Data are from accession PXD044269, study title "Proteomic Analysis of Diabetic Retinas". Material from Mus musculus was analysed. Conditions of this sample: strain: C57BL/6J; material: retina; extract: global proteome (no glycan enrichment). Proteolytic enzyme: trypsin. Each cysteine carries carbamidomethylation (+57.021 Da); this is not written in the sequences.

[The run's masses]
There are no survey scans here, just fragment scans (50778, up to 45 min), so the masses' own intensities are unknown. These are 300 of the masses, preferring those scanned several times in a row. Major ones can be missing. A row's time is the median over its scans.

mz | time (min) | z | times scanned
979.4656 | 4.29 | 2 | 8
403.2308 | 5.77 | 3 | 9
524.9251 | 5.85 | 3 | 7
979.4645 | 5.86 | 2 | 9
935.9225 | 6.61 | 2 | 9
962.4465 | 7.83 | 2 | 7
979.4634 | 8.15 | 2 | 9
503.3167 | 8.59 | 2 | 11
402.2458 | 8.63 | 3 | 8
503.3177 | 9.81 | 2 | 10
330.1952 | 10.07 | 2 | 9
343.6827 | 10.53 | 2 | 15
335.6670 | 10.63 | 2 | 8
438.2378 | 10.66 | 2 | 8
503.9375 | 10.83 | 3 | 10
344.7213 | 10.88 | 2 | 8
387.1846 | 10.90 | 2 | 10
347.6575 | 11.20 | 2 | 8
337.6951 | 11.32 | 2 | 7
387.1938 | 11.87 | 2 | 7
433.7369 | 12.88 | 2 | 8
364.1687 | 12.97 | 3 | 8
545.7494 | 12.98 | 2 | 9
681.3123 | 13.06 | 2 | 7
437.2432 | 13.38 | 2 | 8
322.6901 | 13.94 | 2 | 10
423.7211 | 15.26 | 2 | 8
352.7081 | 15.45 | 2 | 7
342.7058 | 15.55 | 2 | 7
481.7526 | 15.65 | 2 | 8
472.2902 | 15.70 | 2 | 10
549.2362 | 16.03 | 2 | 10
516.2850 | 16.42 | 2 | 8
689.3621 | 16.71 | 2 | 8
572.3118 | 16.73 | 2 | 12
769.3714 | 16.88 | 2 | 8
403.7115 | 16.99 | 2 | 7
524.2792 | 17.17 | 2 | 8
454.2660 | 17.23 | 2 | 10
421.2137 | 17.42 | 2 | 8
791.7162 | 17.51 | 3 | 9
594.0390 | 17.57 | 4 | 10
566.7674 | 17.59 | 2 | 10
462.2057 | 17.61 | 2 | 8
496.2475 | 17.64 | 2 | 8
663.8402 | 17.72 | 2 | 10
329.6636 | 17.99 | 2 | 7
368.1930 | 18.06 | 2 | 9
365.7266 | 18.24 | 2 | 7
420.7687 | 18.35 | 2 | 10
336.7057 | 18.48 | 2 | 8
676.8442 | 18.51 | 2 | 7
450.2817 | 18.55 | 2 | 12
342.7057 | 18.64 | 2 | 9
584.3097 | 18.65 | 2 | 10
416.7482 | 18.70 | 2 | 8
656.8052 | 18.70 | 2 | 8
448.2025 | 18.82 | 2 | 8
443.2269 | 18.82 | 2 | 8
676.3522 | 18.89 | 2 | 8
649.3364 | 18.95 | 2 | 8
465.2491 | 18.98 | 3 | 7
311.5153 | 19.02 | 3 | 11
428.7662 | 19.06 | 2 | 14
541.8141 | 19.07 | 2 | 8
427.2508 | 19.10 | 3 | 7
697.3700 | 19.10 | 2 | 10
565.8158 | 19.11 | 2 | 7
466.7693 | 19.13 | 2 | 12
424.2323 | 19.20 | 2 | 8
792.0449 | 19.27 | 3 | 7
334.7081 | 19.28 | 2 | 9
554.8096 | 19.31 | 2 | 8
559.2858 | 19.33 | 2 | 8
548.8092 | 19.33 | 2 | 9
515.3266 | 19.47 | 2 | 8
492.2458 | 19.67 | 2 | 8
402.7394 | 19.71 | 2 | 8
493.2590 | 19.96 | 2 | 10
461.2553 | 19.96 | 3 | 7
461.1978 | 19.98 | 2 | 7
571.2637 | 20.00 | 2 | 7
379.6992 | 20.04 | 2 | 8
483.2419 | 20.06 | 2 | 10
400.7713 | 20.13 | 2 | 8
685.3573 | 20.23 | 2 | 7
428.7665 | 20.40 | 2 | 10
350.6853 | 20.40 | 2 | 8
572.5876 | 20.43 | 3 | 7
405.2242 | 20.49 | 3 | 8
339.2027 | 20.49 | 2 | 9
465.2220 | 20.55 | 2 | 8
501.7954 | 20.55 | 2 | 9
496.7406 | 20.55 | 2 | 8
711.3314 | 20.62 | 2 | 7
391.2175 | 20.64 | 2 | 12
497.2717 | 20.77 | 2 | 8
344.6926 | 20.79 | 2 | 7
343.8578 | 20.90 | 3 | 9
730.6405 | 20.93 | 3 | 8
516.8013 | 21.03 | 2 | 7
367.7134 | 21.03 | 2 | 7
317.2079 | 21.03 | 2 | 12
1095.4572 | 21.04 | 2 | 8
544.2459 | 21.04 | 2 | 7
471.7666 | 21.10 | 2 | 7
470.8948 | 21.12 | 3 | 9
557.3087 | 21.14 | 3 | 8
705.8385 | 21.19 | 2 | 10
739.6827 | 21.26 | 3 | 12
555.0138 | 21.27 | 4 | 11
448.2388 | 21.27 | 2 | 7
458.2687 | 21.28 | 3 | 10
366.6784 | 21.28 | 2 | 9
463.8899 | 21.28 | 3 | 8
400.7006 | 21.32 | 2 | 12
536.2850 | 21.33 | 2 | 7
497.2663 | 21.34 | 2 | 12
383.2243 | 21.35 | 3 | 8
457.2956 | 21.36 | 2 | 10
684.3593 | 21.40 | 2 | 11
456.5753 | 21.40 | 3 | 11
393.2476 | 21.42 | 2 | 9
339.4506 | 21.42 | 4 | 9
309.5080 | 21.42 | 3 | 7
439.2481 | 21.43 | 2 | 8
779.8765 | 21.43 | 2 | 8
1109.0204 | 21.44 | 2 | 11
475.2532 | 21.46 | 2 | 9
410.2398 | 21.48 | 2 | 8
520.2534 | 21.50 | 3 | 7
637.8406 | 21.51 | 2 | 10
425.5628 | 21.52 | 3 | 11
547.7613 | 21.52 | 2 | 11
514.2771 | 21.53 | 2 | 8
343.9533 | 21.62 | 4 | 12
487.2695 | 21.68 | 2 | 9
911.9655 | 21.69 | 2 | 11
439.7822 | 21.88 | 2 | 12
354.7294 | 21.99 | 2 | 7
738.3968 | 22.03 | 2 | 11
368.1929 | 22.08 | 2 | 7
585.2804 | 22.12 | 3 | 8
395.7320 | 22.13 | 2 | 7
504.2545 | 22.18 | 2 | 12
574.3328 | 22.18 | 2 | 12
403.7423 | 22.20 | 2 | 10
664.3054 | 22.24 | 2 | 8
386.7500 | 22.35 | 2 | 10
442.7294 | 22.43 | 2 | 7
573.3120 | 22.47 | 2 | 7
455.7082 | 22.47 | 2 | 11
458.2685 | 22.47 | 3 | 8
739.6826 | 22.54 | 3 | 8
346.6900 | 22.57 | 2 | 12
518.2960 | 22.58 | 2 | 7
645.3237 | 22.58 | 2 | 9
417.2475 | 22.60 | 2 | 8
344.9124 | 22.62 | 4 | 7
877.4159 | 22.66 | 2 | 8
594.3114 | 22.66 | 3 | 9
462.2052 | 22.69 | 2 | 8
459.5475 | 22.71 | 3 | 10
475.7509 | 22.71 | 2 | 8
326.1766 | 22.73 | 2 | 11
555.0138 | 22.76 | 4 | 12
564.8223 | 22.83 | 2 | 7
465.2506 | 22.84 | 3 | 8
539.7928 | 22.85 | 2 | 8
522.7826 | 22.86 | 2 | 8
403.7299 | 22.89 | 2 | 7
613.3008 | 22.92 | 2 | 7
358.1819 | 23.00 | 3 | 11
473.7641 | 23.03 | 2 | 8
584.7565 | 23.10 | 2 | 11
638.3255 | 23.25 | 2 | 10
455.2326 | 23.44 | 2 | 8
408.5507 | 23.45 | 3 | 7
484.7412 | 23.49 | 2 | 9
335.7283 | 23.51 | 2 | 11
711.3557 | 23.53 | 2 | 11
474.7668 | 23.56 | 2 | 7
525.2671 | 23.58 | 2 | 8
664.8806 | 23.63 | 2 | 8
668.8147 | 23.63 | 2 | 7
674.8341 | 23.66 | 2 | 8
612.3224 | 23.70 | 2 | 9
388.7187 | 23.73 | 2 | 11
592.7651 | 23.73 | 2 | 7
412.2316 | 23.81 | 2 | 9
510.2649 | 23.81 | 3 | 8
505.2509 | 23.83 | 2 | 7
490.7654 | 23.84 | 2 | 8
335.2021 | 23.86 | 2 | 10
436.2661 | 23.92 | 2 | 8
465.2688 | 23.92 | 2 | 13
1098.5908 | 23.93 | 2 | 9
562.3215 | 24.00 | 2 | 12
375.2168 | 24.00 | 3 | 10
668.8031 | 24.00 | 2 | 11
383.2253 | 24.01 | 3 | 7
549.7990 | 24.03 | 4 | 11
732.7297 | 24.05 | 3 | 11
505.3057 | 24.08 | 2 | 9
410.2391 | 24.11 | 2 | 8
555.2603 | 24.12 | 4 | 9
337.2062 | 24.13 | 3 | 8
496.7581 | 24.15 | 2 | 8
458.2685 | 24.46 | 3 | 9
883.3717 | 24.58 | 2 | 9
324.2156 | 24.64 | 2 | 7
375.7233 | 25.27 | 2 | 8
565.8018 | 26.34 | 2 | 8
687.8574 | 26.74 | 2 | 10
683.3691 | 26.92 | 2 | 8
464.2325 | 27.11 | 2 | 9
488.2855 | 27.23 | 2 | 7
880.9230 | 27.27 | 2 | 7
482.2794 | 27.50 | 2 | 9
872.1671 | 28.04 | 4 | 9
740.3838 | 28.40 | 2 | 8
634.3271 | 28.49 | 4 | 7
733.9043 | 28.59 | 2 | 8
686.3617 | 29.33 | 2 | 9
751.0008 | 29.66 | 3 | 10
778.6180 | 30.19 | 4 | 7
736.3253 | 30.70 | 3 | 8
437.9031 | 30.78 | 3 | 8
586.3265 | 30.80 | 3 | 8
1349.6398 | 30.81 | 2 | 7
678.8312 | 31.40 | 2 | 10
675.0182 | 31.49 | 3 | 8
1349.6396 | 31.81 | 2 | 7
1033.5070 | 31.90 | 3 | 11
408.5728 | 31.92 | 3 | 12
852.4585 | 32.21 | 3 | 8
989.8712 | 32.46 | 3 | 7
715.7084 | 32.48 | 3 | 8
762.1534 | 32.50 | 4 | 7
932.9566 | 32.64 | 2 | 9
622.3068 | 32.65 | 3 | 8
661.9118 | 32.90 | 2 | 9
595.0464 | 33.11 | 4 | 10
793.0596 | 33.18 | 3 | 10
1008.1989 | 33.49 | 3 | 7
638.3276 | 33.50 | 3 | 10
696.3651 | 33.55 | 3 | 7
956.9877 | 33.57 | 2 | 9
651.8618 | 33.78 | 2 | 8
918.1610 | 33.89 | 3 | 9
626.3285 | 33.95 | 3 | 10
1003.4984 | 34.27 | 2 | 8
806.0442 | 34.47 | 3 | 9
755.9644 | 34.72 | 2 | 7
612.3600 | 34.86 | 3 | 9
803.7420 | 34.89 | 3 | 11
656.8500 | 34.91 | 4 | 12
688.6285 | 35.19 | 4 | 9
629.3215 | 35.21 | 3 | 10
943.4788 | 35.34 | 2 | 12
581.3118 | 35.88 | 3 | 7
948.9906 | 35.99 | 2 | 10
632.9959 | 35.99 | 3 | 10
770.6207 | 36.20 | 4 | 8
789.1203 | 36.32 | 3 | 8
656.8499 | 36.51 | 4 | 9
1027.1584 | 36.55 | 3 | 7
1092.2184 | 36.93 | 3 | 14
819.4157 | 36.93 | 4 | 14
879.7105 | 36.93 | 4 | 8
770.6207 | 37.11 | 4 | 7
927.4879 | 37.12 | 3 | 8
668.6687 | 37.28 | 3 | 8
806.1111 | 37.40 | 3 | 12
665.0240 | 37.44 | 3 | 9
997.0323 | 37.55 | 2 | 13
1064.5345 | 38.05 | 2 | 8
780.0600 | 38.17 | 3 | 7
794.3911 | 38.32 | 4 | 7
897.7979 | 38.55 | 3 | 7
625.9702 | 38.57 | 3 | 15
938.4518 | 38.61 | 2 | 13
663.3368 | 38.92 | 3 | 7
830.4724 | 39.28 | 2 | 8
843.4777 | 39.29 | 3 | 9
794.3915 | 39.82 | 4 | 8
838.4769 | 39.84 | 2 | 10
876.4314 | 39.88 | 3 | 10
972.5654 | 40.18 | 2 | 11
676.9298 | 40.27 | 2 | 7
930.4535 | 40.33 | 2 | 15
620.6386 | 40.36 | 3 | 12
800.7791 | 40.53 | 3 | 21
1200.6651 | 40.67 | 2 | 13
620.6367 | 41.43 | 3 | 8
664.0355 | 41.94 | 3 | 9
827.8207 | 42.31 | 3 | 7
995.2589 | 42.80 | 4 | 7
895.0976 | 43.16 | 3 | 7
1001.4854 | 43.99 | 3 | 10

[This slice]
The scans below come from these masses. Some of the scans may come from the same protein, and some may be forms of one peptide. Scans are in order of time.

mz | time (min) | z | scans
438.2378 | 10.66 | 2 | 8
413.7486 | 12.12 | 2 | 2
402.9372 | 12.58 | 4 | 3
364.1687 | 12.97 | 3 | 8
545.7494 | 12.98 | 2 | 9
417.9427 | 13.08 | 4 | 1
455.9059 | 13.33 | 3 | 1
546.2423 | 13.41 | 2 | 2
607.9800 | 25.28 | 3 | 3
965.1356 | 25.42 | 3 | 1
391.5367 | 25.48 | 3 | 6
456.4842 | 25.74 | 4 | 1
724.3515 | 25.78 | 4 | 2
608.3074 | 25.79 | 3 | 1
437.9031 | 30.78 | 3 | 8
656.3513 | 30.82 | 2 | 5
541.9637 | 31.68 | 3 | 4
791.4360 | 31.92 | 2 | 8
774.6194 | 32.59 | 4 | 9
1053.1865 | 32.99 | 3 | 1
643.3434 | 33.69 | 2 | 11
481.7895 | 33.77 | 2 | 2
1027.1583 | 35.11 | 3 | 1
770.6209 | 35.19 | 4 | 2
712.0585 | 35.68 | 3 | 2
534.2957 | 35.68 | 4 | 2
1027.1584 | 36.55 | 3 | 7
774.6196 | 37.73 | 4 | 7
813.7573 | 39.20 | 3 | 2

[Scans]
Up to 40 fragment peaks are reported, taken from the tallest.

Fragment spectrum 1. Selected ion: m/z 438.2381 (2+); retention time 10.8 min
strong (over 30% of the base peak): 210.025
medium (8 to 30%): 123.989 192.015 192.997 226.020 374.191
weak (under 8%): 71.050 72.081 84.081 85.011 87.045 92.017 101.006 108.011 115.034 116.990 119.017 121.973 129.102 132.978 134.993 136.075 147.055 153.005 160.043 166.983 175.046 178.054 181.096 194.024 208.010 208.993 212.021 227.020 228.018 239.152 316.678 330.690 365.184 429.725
Peak annotations: 365.184 = b6²⁺, 129.102 = y1-H2O, 239.152 = b2-NH3, 429.725 = prec-NH3²⁺, 72.081 = V immonium, 84.081 = K-NH3 immonium
Possible identities:
- VRSDRDK - 0.60
- another sequence or form - 0.40
Source protein: Alpha-crystallin A chain (Cryaa, P24622), if the peptide is right

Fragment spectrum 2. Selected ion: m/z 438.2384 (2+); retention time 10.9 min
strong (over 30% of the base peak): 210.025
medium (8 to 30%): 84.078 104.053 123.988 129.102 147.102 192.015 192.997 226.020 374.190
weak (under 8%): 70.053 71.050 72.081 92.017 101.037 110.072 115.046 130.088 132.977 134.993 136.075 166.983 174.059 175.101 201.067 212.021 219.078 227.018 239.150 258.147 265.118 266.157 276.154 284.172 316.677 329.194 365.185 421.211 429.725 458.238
Peak annotations: 458.238 = b4, 365.185 = b6²⁺ +RD, 129.102 = y1-H2O, 130.088 = y1-NH3, 239.150 = b2-NH3, 429.725 = prec-NH3²⁺, 72.081 = V immonium
Possible identities:
- VRSDRDK - 0.90
Source protein: Alpha-crystallin A chain (Cryaa, P24622)

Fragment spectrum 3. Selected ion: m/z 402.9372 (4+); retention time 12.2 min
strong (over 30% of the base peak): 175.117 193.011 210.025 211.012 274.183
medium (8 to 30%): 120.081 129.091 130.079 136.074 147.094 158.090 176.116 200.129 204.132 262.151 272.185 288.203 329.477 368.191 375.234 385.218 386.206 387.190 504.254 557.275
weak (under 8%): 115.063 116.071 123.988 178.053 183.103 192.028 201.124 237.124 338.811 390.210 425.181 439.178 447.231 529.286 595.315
Peak annotations: 175.117 = y1 +R, 262.151 = y2 +S, 375.234 = y3 +I, 595.315 = y5 +GY, 439.178 = b7²⁺, 338.811 = b8³⁺ +H, 158.090 = y1-NH3, 136.074 = Y immonium
Possible identities:
- HNERQD[-18.0106]DHGYISR - 0.15
- HNERQDD[-18.0106]HGYISR - 0.15
- HNE[-18.0106]RQDDHGYISR - 0.05
- another sequence or form - 0.65
Source protein: Alpha-crystallin A chain (Cryaa, P24622), if the peptide is right

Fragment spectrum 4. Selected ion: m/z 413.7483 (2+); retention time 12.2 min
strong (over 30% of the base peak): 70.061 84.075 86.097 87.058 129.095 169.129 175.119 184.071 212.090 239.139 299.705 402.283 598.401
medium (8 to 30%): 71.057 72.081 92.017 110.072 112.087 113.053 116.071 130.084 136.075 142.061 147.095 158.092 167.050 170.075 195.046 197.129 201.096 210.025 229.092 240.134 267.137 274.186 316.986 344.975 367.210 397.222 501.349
Peak annotations: 175.119 = y1 +R, 274.186 = y2 +V, 402.283 = y3 +K, 501.349 = y4 +V, 598.401 = y5 +P, 299.705 = y5²⁺, 229.092 = b2 +NN, 158.092 = y1-NH3, 201.096 = a2, 72.081 = V immonium, 112.087 = R-NH3 immonium
Possible identities:
- NNPVKVR - 0.99
Source protein: Alpha-crystallin A chain (Cryaa, P24622)

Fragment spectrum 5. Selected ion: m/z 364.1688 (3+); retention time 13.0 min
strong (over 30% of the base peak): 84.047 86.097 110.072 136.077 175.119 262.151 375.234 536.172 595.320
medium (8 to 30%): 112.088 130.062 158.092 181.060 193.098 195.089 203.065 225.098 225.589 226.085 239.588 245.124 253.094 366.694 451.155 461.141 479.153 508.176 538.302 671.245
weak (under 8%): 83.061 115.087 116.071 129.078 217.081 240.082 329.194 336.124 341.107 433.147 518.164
Peak annotations: 175.119 = y1 +R, 262.151 = y2 +S, 375.234 = y3 +I, 538.302 = y4 +Y, 595.320 = y5 +G, 366.694 = y6²⁺ +H, 158.092 = y1-NH3, 245.124 = y2-NH3, 226.085 = b2-H2O, 341.107 = b3-H2O, 479.153 = b4-NH3, 239.588 = b4-H2O²⁺, 240.082 = b4-NH3²⁺, 536.172 = b5-NH3, 195.089 = internal HG, 225.098 = internal DH-CO, 253.094 = internal DH, 86.097 = L/I immonium, 110.072 = H immonium, 112.088 = R-NH3 immonium, 136.077 = Y immonium
Possible identities:
- QDDHGYISR - 0.99
Source protein: Alpha-crystallin A chain (Cryaa, P24622)

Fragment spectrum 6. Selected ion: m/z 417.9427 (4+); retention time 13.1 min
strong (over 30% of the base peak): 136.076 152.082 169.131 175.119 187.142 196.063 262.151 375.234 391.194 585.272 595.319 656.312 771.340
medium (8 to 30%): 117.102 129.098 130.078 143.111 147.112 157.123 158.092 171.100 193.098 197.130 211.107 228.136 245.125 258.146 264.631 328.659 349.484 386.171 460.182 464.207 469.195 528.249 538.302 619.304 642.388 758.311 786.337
Relative to scan 5, this peptide measures about 578.26 Da heavier. Recurring here: that scan's y1, y2, y3, y4 and y5.
Peak annotations: 175.119 = y1 +R, 262.151 = y2 +S, 375.234 = y3 +I, 538.302 = y4 +Y, 595.319 = y5 +G, 469.195 = b7²⁺, 158.092 = y1-NH3, 245.125 = y2-NH3, 460.182 = b7-H2O²⁺, 152.082 = a1, 528.249 = internal NERQ, 136.076 = Y immonium
Possible identities:
- [+42.0106]-HNERQDDHGYISR - 0.85
- another sequence or form - 0.15
Source protein: Alpha-crystallin A chain (Cryaa, P24622)

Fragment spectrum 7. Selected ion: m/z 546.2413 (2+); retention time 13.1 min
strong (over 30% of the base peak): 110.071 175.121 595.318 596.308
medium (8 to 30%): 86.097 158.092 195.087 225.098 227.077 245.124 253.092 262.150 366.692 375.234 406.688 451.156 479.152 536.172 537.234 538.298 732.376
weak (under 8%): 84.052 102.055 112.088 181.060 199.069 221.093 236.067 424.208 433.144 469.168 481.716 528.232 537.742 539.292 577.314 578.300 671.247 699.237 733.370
Against scan 5, the neutral mass is about 0.98 Da heavier. The peaks in common include that scan's y1, y2, y3, y4, y5 and y6²⁺.
Peak annotations: 175.121 = y1 +R, 262.150 = y2 +S, 375.234 = y3 +I, 538.298 = y4 +Y, 595.318 = y5 +G, 732.376 = y6 +H, 366.692 = y6²⁺, 424.208 = y7²⁺ +D, 481.716 = y8²⁺ +D, 158.092 = y1-NH3, 245.124 = y2-NH3, 577.314 = y5-H2O, 479.152 = b4-H2O, 536.172 = b5-H2O, 699.237 = b6-H2O, 102.055 = a1, 537.234 = prec-H2O²⁺, 195.087 = internal HG, 221.093 = internal GY, 225.098 = internal DH-CO, 253.092 = internal DH, 86.097 = L/I immonium, 110.071 = H immonium, 112.088 = R-NH3 immonium
Possible identities:
- Q[+0.9840]DDHGYISR - 0.99
Source protein: Alpha-crystallin A chain (Cryaa, P24622)

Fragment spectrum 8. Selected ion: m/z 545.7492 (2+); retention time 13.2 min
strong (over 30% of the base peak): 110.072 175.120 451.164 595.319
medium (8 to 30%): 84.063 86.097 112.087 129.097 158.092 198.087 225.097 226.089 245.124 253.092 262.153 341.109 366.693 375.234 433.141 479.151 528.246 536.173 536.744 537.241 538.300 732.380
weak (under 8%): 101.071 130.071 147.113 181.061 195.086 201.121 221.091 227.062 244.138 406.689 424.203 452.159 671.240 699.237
Same neutral mass as scan 5, at another charge and at about the same time. Shared peaks include scan 5's y1, y2, y3, y4, y5 and y6²⁺.
Peak annotations: 175.120 = y1 +R, 262.153 = y2 +S, 375.234 = y3 +I, 538.300 = y4 +Y, 595.319 = y5 +G, 732.380 = y6 +H, 366.693 = y6²⁺, 424.203 = y7²⁺ +D, 158.092 = y1-NH3, 244.138 = y2-H2O, 245.124 = y2-NH3, 227.062 = b2-NH3, 341.109 = b3-H2O, 479.151 = b4-NH3, 536.173 = b5-NH3, 699.237 = b6-NH3, 101.071 = a1, 536.744 = prec-H2O²⁺, 537.241 = prec-NH3²⁺, 195.086 = internal HG, 201.121 = internal IS, 221.091 = internal GY, 225.097 = internal DH-CO, 253.092 = internal DH, 86.097 = L/I immonium, 110.072 = H immonium, 112.087 = R-NH3 immonium
Possible identities:
- QDDHGYISR - 0.99
Source protein: Alpha-crystallin A chain (Cryaa, P24622)

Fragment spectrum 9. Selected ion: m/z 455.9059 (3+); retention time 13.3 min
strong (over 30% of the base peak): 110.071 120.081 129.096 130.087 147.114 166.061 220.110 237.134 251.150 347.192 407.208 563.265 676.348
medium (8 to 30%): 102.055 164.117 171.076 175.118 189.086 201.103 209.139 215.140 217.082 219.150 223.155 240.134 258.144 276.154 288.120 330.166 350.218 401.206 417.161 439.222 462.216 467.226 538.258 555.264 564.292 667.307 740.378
Peak annotations: 175.118 = y1 +R, 555.264 = y4 +HNE, 740.378 = y6 +GK, 439.222 = y7²⁺ +H, 219.150 = a2, 102.055 = E immonium, 110.071 = H immonium, 120.081 = F immonium
Possible identities:
- FVEIHGKHNER - 0.75
- another sequence or form - 0.25
Source protein: Alpha-crystallin A chain (Cryaa, P24622), if the peptide is right

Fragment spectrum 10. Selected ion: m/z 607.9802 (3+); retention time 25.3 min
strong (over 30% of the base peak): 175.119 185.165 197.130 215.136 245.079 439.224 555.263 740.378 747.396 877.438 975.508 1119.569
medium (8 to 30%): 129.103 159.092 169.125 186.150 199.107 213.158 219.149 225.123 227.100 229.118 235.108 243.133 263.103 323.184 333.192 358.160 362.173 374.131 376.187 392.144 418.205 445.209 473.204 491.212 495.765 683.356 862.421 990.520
Peak annotations: 175.119 = y1 +R, 418.205 = y3 +NE, 555.263 = y4 +H, 683.356 = y5 +K, 740.378 = y6 +G, 877.438 = y7 +H, 439.224 = y7²⁺, 990.520 = y8 +I, 495.765 = y8²⁺, 1119.569 = y9 +E, 213.158 = b2 +VL, 185.165 = a2, 225.123 = internal LE-H2O, 229.118 = internal VE, 235.108 = internal DF-CO, 243.133 = internal LE, 263.103 = internal DF, 323.184 = internal HGK, 358.160 = internal LED, 362.173 = internal DFV, 376.187 = internal FVE, 392.144 = internal EDF, 491.212 = internal EDFV
Possible identities:
- VLEDFVEIHGKHNER - 0.99
Source protein: Alpha-crystallin A chain (Cryaa, P24622)

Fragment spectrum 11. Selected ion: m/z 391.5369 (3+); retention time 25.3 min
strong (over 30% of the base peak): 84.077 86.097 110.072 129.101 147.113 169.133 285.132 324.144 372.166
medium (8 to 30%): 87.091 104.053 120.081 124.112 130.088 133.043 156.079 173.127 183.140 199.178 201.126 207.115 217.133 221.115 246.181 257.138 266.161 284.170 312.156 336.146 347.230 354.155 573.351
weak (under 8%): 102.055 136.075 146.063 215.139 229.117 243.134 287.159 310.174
Peak annotations: 147.113 = y1 +K, 246.181 = y2 +V, 347.230 = y3 +T, 285.132 = b2 +HF, 372.166 = b3 +S, 129.101 = y1-H2O, 130.088 = y1-NH3, 354.155 = b3-H2O, 257.138 = a2, 215.139 = internal LT, 229.117 = internal DL, 86.097 = L/I immonium, 102.055 = E immonium, 110.072 = H immonium, 120.081 = F immonium
Possible identities:
- HFSPEDLTVK - 0.99
Source protein: Alpha-crystallin A chain (Cryaa, P24622)

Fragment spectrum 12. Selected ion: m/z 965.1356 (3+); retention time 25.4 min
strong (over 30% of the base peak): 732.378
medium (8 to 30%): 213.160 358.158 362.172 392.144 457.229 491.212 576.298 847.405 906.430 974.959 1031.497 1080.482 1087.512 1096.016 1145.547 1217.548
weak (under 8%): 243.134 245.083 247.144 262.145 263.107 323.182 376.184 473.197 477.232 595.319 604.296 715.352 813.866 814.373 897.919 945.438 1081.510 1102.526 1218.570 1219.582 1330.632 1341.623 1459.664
Against scan 10, the neutral mass is about 1071.47 Da heavier. The peaks in common include that scan's b2. Shifted by that mass, divided by the ion's charge: that scan's y7²⁺ to 974.959 (y16²⁺ here), y8²⁺ to 1031.497 (y17²⁺ here).
Peak annotations: 595.319 = y5, 732.378 = y6 +H, 847.405 = y7 +D, 813.866 = y13²⁺, 906.430 = y15²⁺ +GK, 974.959 = y16²⁺ +H, 1031.497 = y17²⁺ +I, 1096.016 = y18²⁺ +E, 1145.547 = y19²⁺ +V, 213.160 = b2 +VL, 457.229 = b4 +ED, 604.296 = b5 +F, 1081.510 = b18²⁺, 715.352 = y6-NH3, 897.919 = y15-NH3²⁺, 1087.512 = y18-NH3²⁺, 576.298 = a5, 243.134 = internal LE, 247.144 = internal FV, 323.182 = internal HGK, 358.158 = internal LED, 362.172 = internal DFV, 376.184 = internal FVE, 392.144 = internal EDF, 491.212 = internal EDFV, 814.373 = y13²⁺ isotope
Possible identities:
- VLEDFVEIHGKHNERQDDHGYISR - 0.90
Source protein: Alpha-crystallin A chain (Cryaa, P24622)

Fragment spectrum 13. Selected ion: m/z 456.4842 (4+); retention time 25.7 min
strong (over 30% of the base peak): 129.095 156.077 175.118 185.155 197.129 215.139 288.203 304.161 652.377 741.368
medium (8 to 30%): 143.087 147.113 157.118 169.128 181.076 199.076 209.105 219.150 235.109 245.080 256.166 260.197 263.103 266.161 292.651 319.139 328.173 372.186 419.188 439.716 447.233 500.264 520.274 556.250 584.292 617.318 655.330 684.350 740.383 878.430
Compared with scan 10, the neutral mass is about 0.99 Da heavier. The peaks in common include that scan's y1. Shifted by that mass: that scan's y3 to 419.188, y4 to 556.250, y5 to 684.350, y6 to 741.368, y7 to 878.430.
Peak annotations: 175.118 = y1 +R, 304.161 = y2 +E, 419.188 = y3 +N[+0.9840], 556.250 = y4 +H, 684.350 = y5 +K, 741.368 = y6 +G, 878.430 = y7 +H, 439.716 = y7²⁺
Possible identities:
- VLEDFVEIHGKHN[+0.9840]ER - 0.99
Source protein: Alpha-crystallin A chain (Cryaa, P24622)

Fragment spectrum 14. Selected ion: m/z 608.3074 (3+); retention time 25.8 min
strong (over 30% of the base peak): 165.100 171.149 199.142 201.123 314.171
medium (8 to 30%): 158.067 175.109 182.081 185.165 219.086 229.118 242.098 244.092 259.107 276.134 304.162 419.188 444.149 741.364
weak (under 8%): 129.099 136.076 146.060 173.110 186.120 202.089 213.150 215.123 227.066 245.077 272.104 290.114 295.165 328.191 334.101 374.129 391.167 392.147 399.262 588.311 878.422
Same neutral mass as scan 13, in a different charge state and at about the same time. Shared peaks include that scan's y2, y3, y6 and y7.
Peak annotations: 304.162 = y2 +ER, 419.188 = y3 +N[+0.9840], 741.364 = y6 +GKH, 878.422 = y7 +H, 185.165 = a2
Possible identities:
- VLEDFVEIHGKHN[+0.9840]ER - 0.50
- another sequence or form - 0.50
Source protein: Alpha-crystallin A chain (Cryaa, P24622), if the peptide is right

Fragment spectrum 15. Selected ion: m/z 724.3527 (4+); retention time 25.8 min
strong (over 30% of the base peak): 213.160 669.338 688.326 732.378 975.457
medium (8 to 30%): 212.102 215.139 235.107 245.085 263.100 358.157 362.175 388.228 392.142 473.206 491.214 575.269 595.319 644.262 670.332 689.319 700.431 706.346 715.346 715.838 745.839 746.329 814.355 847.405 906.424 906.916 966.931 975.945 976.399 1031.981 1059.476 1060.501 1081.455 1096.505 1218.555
Against scan 12, this peptide measures about 1.00 Da heavier. Shared peaks include scan 12's b2, y5, y6 and y7. Moved by the same mass, divided by the ion's charge: that scan's y13²⁺ to 814.355, y15²⁺ to 906.916, y16²⁺ to 975.457, y17²⁺ to 1031.981, y18²⁺ to 1096.505.
Peak annotations: 595.319 = y5, 732.378 = y6 +H, 847.405 = y7 +D, 688.326 = y11²⁺, 745.839 = y12²⁺ +N[+0.9840], 814.355 = y13²⁺ +H, 906.916 = y15²⁺ +GK, 975.457 = y16²⁺ +H, 1031.981 = y17²⁺ +I, 1096.505 = y18²⁺ +E, 213.160 = b2 +VL, 715.346 = y6-NH3, 473.206 = y8-NH3²⁺, 966.931 = y16-NH3²⁺, 235.107 = internal DF-CO, 263.100 = internal DF, 392.142 = internal EDF, 491.214 = internal EDFV
Possible identities:
- VLEDFVEIHGKHN[+0.9840]ERQDDHGYISR - 0.80
- VLEDFVEIHGKHNERQ[+0.9840]DDHGYISR - 0.05
Source protein: Alpha-crystallin A chain (Cryaa, P24622)

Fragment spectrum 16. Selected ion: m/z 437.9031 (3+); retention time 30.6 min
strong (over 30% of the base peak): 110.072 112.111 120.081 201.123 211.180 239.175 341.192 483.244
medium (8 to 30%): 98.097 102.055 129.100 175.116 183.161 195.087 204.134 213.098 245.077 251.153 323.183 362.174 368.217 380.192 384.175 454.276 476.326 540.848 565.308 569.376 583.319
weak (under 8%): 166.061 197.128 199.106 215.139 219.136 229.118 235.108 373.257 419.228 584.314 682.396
Peak annotations: 204.134 = y2 +GK, 341.192 = y3 +H, 454.276 = y4 +I, 583.319 = y5 +E, 239.175 = b2 +[+26.0157]-VL, 368.217 = b3 +E, 483.244 = b4 +D, 323.183 = y3-H2O, 565.308 = y5-H2O, 98.097 = a1, 211.180 = a2, 195.087 = internal HG, 201.123 = internal VE-CO, 229.118 = internal VE, 245.077 = internal ED, 380.192 = internal EIH, 102.055 = E immonium, 110.072 = H immonium, 120.081 = F immonium
Possible identities:
- [+26.0157]-VLEDFVEIHGK - 0.90
Source protein: Alpha-crystallin A chain (Cryaa, P24622)

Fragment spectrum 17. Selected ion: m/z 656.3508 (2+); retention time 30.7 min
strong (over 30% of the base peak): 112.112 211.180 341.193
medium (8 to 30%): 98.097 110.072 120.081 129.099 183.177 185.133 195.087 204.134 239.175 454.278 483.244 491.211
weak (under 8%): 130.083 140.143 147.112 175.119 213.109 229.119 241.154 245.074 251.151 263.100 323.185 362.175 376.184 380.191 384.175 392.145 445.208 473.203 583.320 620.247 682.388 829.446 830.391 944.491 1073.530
The same neutral mass as scan 16, at another charge and at about the same time. The peaks in common include scan 16's b2, b4, y2, y3, y4 and y5.
Peak annotations: 147.112 = y1 +K, 204.134 = y2 +G, 341.193 = y3 +H, 454.278 = y4 +I, 583.320 = y5 +E, 682.388 = y6 +V, 944.491 = y8 +DF, 1073.530 = y9 +E, 239.175 = b2 +[+26.0157]-VL, 483.244 = b4 +ED, 323.185 = y3-H2O, 98.097 = a1, 211.180 = a2, 195.087 = internal HG, 229.119 = internal VE, 245.074 = internal ED, 251.151 = internal IH, 263.100 = internal DF, 376.184 = internal FVE, 380.191 = internal EIH, 392.145 = internal EDF, 491.211 = internal EDFV, 110.072 = H immonium, 120.081 = F immonium
Possible identities:
- [+26.0157]-VLEDFVEIHGK - 0.90
Source protein: Alpha-crystallin A chain (Cryaa, P24622)

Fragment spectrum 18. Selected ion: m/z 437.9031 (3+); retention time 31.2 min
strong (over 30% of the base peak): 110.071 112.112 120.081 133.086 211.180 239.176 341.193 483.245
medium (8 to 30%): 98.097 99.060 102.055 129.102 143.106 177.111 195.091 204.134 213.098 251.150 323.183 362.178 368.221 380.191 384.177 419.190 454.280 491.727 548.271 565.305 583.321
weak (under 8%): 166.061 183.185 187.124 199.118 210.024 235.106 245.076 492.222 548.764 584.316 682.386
The same precursor as scan 16. Shared peaks include scan 16's b2, b3, b4, y2, y3, y4 and y5.
Peak annotations: 204.134 = y2 +GK, 341.193 = y3 +H, 454.280 = y4 +I, 583.321 = y5 +E, 682.386 = y6 +V, 239.176 = b2 +[+26.0157]-VL, 368.221 = b3 +E, 483.245 = b4 +D, 129.102 = y1-H2O, 323.183 = y3-H2O, 565.305 = y5-H2O, 98.097 = a1, 211.180 = a2, 245.076 = internal ED, 251.150 = internal IH, 380.191 = internal EIH, 102.055 = E immonium, 110.071 = H immonium, 120.081 = F immonium
Possible identities:
- [+26.0157]-VLEDFVEIHGK - 0.90
Source protein: Alpha-crystallin A chain (Cryaa, P24622)

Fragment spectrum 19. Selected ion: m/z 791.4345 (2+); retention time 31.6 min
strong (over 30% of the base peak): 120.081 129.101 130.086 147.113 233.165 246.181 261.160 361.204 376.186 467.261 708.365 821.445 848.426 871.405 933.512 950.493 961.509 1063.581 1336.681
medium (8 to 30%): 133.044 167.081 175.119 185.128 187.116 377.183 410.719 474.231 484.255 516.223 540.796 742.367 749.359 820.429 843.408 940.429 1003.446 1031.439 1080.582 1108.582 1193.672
Peak annotations: 147.113 = y1 +K, 246.181 = y2 +V, 361.204 = y3 +D, 749.359 = b6, 848.426 = b7 +V, 961.509 = b8 +I, 1108.582 = b9 +F, 1336.681 = b11 +LD, 129.101 = y1-H2O, 130.086 = y1-NH3, 820.429 = a7, 933.512 = a8, 1080.582 = a9, 376.186 = internal FLD, 120.081 = F immonium
Possible identities:
- SDRDKFVIFLDVK - 0.99
Source protein: Alpha-crystallin A chain (Cryaa, P24622)

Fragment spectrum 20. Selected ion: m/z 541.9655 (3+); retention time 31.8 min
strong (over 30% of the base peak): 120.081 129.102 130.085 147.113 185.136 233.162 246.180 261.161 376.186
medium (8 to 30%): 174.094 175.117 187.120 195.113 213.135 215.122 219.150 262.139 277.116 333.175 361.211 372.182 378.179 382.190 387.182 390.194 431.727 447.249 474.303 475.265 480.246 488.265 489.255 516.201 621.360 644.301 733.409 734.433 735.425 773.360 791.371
Relative to scan 19, this peptide measures about 42.02 Da heavier. Shared peaks include scan 19's y1, y2 and y3. Shifted by that mass: that scan's b6 to 791.371.
Peak annotations: 147.113 = y1 +K, 246.180 = y2 +V, 361.211 = y3 +D, 621.360 = y5 +FL, 734.433 = y6 +I, 516.201 = b4, 644.301 = b5 +K, 791.371 = b6 +F, 129.102 = y1-H2O, 130.085 = y1-NH3, 773.360 = b6-H2O, 387.182 = b6-H2O²⁺, 233.162 = internal IF-CO, 261.161 = internal IF, 376.186 = internal FLD, 120.081 = F immonium
Possible identities:
- [+42.0106]-SDRDKFVIFLDVK - 0.60
- another sequence or form - 0.40
Source protein: Alpha-crystallin A chain (Cryaa, P24622), if the peptide is right

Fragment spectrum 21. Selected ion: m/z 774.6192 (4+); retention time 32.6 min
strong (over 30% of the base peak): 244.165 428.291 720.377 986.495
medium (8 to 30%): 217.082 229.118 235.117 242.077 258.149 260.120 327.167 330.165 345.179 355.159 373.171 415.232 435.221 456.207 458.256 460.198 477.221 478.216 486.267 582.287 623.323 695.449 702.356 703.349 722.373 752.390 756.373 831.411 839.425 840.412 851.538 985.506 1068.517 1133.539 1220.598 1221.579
Peak annotations: 244.165 = y2 +PK, 415.232 = y4 +GN, 486.267 = y5 +A, 623.323 = y6 +H, 720.377 = y7 +P, 985.506 = y9 +HQ, 703.349 = y7-NH3, 831.411 = y8-NH3, 330.165 = internal ISE, 345.179 = internal SGIS, 373.171 = internal LDSG, 477.221 = internal PHAGN
Possible identities:
- TVLDSGISELM[+15.9949]THMWFVM[+15.9949]HQPHAGNPK - 0.20
- TVLDSGISELM[+15.9949]THM[+15.9949]WFVMHQPHAGNPK - 0.20
- TVLDSGISELMTHM[+15.9949]WFVM[+15.9949]HQPHAGNPK - 0.20
- another sequence or form - 0.40
Source protein: Alpha-crystallin A chain (Cryaa, P24622), if the peptide is right

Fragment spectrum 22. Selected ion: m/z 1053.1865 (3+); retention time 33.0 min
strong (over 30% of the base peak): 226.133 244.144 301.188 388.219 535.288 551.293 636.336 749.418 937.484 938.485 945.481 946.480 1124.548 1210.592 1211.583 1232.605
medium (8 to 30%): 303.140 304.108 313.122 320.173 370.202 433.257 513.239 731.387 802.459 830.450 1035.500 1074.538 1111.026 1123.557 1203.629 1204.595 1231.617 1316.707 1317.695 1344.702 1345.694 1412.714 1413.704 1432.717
Peak annotations: 301.188 = y3 +GPK, 388.219 = y4 +S, 535.288 = y5 +F, 636.336 = y6 +T, 749.418 = y7 +L, 937.484 = y9 +GM, 1123.557 = y11 +AD, 1210.592 = y12 +S, 320.173 = b2 +RY, 551.293 = b9²⁺, 1111.026 = b20²⁺, 433.257 = internal YRL
Possible identities:
- RYRLPSNVDQSALSCSLSADGMLTFSGPK - 0.90
Source protein: Alpha-crystallin A chain (Cryaa, P24622)

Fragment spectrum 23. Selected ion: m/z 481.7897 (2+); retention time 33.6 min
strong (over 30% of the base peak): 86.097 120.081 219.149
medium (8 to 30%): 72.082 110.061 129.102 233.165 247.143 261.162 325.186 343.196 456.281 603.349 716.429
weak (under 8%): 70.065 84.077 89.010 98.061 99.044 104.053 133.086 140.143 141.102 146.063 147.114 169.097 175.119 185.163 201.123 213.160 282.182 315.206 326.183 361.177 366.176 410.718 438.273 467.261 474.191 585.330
Peak annotations: 147.114 = y1 +K, 343.196 = y3 +D[-18.0106]V, 456.281 = y4 +L, 603.349 = y5 +F, 716.429 = y6 +I, 247.143 = b2 +FV, 129.102 = y1-H2O, 325.186 = y3-H2O, 438.273 = y4-H2O, 219.149 = a2, 185.163 = internal VI-CO, 213.160 = internal VI, 233.165 = internal IF-CO, 261.162 = internal IF, 72.082 = V immonium, 86.097 = L/I immonium, 120.081 = F immonium
Possible identities:
- FVIFLD[-18.0106]VK - 0.85
- another sequence or form - 0.15
Source protein: Alpha-crystallin A chain (Cryaa, P24622)

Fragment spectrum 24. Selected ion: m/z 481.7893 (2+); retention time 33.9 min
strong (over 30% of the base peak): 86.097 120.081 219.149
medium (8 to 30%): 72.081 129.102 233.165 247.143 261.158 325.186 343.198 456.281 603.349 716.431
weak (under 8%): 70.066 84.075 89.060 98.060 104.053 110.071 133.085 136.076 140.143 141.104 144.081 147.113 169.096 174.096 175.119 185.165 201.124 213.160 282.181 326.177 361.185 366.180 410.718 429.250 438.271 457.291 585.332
Same precursor as scan 23 and at about the same time. Shared peaks include scan 23's b2, y1, y3, y4, y5 and y6.
Peak annotations: 147.113 = y1 +K, 343.198 = y3 +D[-18.0106]V, 456.281 = y4 +L, 603.349 = y5 +F, 716.431 = y6 +I, 247.143 = b2 +FV, 129.102 = y1-H2O, 325.186 = y3-H2O, 438.271 = y4-H2O, 585.332 = y5-H2O, 219.149 = a2, 185.165 = internal VI-CO, 213.160 = internal VI, 233.165 = internal IF-CO, 261.158 = internal IF, 72.081 = V immonium, 86.097 = L/I immonium, 120.081 = F immonium
Possible identities:
- FVIFLD[-18.0106]VK - 0.85
- another sequence or form - 0.15
Source protein: Alpha-crystallin A chain (Cryaa, P24622)

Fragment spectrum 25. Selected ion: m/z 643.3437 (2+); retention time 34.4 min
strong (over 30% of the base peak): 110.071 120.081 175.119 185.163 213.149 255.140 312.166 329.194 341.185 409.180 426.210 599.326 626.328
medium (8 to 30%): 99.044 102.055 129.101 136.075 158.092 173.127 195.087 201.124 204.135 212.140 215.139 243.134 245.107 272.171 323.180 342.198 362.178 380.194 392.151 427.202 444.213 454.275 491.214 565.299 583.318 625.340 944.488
Compared with scan 17, this peptide measures about 26.01 Da lighter. Shared peaks include scan 17's y2, y4, y5 and y8.
Peak annotations: 204.135 = y2 +GK, 454.275 = y4 +IH, 583.318 = y5 +E, 944.488 = y8 +DFV, 342.198 = b3 +VLE, 129.101 = y1-H2O, 323.180 = y3-H2O, 565.299 = y5-H2O, 185.163 = a2, 380.194 = internal EIH, 491.214 = internal EDFV, 102.055 = E immonium, 110.071 = H immonium, 120.081 = F immonium
Possible identities:
- VLEDFVEIHGK - 0.90
Source protein: Alpha-crystallin A chain (Cryaa, P24622)

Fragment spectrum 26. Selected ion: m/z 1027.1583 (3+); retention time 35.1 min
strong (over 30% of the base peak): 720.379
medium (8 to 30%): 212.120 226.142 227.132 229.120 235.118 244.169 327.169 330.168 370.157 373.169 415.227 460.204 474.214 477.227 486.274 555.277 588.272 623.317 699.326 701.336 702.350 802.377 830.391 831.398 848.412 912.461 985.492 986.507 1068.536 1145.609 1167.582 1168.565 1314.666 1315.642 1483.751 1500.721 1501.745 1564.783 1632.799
Peak annotations: 244.169 = y2 +PK, 415.227 = y4 +GN, 486.274 = y5 +A, 623.317 = y6 +H, 720.379 = y7 +P, 985.492 = y9 +HQ, 848.412 = y14²⁺, 831.398 = y8-NH3, 1068.536 = y10-CH4SO, 1314.666 = y12-CH4SO, 555.277 = b6-H2O, 330.168 = internal ISE, 370.157 = internal MTH, 373.169 = internal LDSG
Possible identities:
- TVLDSGISELMTHMWFVM[+15.9949]HQPHAGNPK - 0.35
- TVLDSGISELMTHM[+15.9949]WFVMHQPHAGNPK - 0.30
- TVLDSGISELM[+15.9949]THMWFVMHQPHAGNPK - 0.20
Source protein: Alpha-crystallin A chain (Cryaa, P24622)

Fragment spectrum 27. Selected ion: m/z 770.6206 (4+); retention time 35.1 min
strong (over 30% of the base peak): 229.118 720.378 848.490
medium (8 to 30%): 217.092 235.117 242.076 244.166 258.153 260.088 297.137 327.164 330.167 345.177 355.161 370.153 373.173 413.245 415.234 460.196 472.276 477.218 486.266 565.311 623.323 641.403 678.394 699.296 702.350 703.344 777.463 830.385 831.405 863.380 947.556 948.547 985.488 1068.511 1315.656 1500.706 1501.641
Peak annotations: 244.166 = y2 +PK, 415.234 = y4 +GN, 486.266 = y5 +A, 623.323 = y6 +H, 720.378 = y7 +P, 985.488 = y9 +HQ, 703.344 = y7-NH3, 831.405 = y8-NH3, 242.076 = internal DSG-H2O, 260.088 = internal DSG, 330.167 = internal ISE, 345.177 = internal SGIS, 370.153 = internal MTH, 373.173 = internal LDSG, 477.218 = internal PHAGN
Possible identities:
- TVLDSGISELMTHMWFVM[+15.9949]HQPHAGNPK - 0.20
- TVLDSGISELM[+15.9949]THMWFVMHQPHAGNPK - 0.20
- TVLDSGISELMTHM[+15.9949]WFVMHQPHAGNPK - 0.20
- another sequence or form - 0.40
Source protein: Alpha-crystallin A chain (Cryaa, P24622), if the peptide is right

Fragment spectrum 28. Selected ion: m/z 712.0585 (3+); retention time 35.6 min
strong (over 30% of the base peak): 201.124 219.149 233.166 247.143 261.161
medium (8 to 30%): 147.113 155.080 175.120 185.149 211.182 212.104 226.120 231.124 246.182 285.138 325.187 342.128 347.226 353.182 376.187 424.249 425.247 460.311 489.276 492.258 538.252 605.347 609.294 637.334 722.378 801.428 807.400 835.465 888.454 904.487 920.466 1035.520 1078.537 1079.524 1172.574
Against scan 11, the neutral mass is about 961.56 Da heavier. Recurring here: that scan's y1, y2 and y3.
Peak annotations: 147.113 = y1 +K, 246.182 = y2 +V, 347.226 = y3 +T, 460.311 = y4 +L, 801.428 = y7 +PED, 888.454 = y8 +S, 1035.520 = y9 +F, 1172.574 = y10 +H, 247.143 = b2 +FV, 489.276 = b4-H2O, 219.149 = a2, 342.128 = internal PED
Possible identities:
- FVIFLDVKHFSPEDLTVK - 0.99
Source protein: Alpha-crystallin A chain (Cryaa, P24622)

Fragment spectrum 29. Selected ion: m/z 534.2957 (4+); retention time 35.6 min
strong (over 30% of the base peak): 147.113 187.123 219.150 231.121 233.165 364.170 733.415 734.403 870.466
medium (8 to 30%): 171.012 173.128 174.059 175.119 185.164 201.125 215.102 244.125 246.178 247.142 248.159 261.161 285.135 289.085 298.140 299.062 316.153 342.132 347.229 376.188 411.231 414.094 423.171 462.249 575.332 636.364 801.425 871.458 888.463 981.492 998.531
Same neutral mass as scan 28, in a different charge state and at about the same time. Recurring here: that scan's b2, y1, y2, y3, y7 and y8.
Peak annotations: 147.113 = y1 +K, 246.178 = y2 +V, 347.229 = y3 +T, 575.332 = y5 +DL, 801.425 = y7 +PE, 888.463 = y8 +S, 247.142 = b2 +FV, 870.466 = y8-H2O, 219.150 = a2
Possible identities:
- FVIFLDVKHFSPEDLTVK - 0.90
Source protein: Alpha-crystallin A chain (Cryaa, P24622)

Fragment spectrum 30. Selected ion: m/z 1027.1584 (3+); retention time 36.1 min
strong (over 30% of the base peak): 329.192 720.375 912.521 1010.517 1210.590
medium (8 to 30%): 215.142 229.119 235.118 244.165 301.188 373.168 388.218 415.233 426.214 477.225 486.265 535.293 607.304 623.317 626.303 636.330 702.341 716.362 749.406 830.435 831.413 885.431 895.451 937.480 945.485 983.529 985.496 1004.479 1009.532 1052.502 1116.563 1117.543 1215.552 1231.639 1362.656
Peak annotations: 244.165 = y2 +PK, 415.233 = y4 +GN, 486.265 = y5 +A, 623.317 = y6 +H, 720.375 = y7 +P, 985.496 = y9 +HQ, 1362.656 = y12 +FVM, 831.413 = y8-NH3, 373.168 = internal LDSG
Possible identities:
- TVLDSGISELMTHM[+15.9949]WFVMHQPHAGNPK - 0.40
- TVLDSGISELM[+15.9949]THMWFVMHQPHAGNPK - 0.40
- TVLDSGISELMTHMWFVM[+15.9949]HQPHAGNPK - 0.05
Source protein: Alpha-crystallin A chain (Cryaa, P24622)

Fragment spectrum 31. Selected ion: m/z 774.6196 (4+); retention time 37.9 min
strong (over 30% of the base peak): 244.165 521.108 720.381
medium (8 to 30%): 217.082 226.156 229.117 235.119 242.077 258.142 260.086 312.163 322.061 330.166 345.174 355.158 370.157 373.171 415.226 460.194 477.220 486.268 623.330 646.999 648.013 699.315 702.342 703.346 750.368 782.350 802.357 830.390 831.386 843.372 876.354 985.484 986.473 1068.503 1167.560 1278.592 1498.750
Peak annotations: 244.165 = y2 +PK, 415.226 = y4 +GN, 486.268 = y5 +A, 623.330 = y6 +H, 312.163 = y6²⁺, 720.381 = y7 +P, 985.484 = y9 +HQ, 226.156 = y2-H2O, 703.346 = y7-NH3, 242.077 = internal DSG-H2O, 258.142 = internal SGI, 260.086 = internal DSG, 330.166 = internal ISE, 345.174 = internal SGIS, 373.171 = internal LDSG, 477.220 = internal PHAGN
Possible identities:
- TVLDSGISELM[+15.9949]THMWFVM[+15.9949]HQPHAGNPK - 0.25
- TVLDSGISELMTHM[+15.9949]WFVM[+15.9949]HQPHAGNPK - 0.20
- TVLDSGISELM[+15.9949]THM[+15.9949]WFVMHQPHAGNPK - 0.15
- another sequence or form - 0.40
Source protein: Alpha-crystallin A chain (Cryaa, P24622), if the peptide is right

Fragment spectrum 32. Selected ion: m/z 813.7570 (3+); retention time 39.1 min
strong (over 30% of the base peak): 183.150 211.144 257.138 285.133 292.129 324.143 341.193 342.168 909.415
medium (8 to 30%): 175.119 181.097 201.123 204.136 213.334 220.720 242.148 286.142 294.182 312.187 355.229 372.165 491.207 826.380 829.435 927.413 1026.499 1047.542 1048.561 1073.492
Peak annotations: 204.136 = y2 +GK, 341.193 = y3 +H, 285.133 = b2 +HF, 372.165 = b3 +S, 826.380 = b7, 927.413 = b8 +T, 1026.499 = b9 +V, 909.415 = b8-H2O, 257.138 = a2, 201.123 = internal TV
Possible identities:
- HFSPEDLTVKVLEDFVEIHGK - 0.90
Source protein: Alpha-crystallin A chain (Cryaa, P24622)

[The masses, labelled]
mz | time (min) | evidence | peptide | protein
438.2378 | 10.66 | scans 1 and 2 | VRSDRDK | Cryaa
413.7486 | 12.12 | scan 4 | NNPVKVR | Cryaa
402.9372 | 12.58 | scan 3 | HNERQD[-18.0106]DHGYISR (only a guess) | Cryaa, if the peptide is right
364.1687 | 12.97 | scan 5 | QDDHGYISR | Cryaa
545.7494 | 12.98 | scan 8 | QDDHGYISR | Cryaa
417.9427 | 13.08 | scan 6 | [+42.0106]-HNERQDDHGYISR | Cryaa
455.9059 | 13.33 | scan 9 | FVEIHGKHNER (uncertain) | Cryaa, if the peptide is right
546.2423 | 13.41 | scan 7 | Q[+0.9840]DDHGYISR | Cryaa
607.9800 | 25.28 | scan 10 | VLEDFVEIHGKHNER | Cryaa
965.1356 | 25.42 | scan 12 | VLEDFVEIHGKHNERQDDHGYISR | Cryaa
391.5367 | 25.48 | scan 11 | HFSPEDLTVK | Cryaa
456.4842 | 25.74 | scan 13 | VLEDFVEIHGKHN[+0.9840]ER | Cryaa
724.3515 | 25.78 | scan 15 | VLEDFVEIHGKHN[+0.9840]ERQDDHGYISR (site uncertain) | Cryaa
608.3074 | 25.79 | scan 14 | VLEDFVEIHGKHN[+0.9840]ER (uncertain) | Cryaa, if the peptide is right
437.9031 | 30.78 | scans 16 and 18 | [+26.0157]-VLEDFVEIHGK | Cryaa
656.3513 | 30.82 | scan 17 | [+26.0157]-VLEDFVEIHGK | Cryaa
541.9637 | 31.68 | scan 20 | [+42.0106]-SDRDKFVIFLDVK (uncertain) | Cryaa, if the peptide is right
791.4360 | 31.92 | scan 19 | SDRDKFVIFLDVK | Cryaa
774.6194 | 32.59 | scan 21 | TVLDSGISELM[+15.9949]THMWFVM[+15.9949]HQPHAGNPK (only a guess) | Cryaa, if the peptide is right
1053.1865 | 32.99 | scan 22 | RYRLPSNVDQSALSCSLSADGMLTFSGPK | Cryaa
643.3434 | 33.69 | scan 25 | VLEDFVEIHGK | Cryaa
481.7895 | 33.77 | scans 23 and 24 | FVIFLD[-18.0106]VK | Cryaa
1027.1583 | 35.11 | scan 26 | TVLDSGISELMTHMWFVM[+15.9949]HQPHAGNPK (site uncertain) | Cryaa
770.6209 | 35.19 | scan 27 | TVLDSGISELMTHMWFVM[+15.9949]HQPHAGNPK (only a guess) | Cryaa, if the peptide is right
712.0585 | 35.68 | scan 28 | FVIFLDVKHFSPEDLTVK | Cryaa
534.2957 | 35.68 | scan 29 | FVIFLDVKHFSPEDLTVK | Cryaa
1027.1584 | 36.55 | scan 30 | TVLDSGISELMTHM[+15.9949]WFVMHQPHAGNPK (site uncertain) | Cryaa
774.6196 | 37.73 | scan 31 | TVLDSGISELM[+15.9949]THMWFVM[+15.9949]HQPHAGNPK (only a guess) | Cryaa, if the peptide is right
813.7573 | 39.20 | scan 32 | HFSPEDLTVKVLEDFVEIHGK | Cryaa

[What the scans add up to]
- Scans 2, 4, 5, 6, 7, 8, 10, 11, 12, 13, 15, 16, 17, 18, 19, 22, 23, 24, 25, 26, 28, 29, 30 and 32: 14 peptides of Alpha-crystallin A chain (Cryaa, P24622). These scans cover residues 55-135 and 140-168 of its 196 residues. Scans 1, 3, 9, 14, 20, 21, 27 and 31 may belong here too.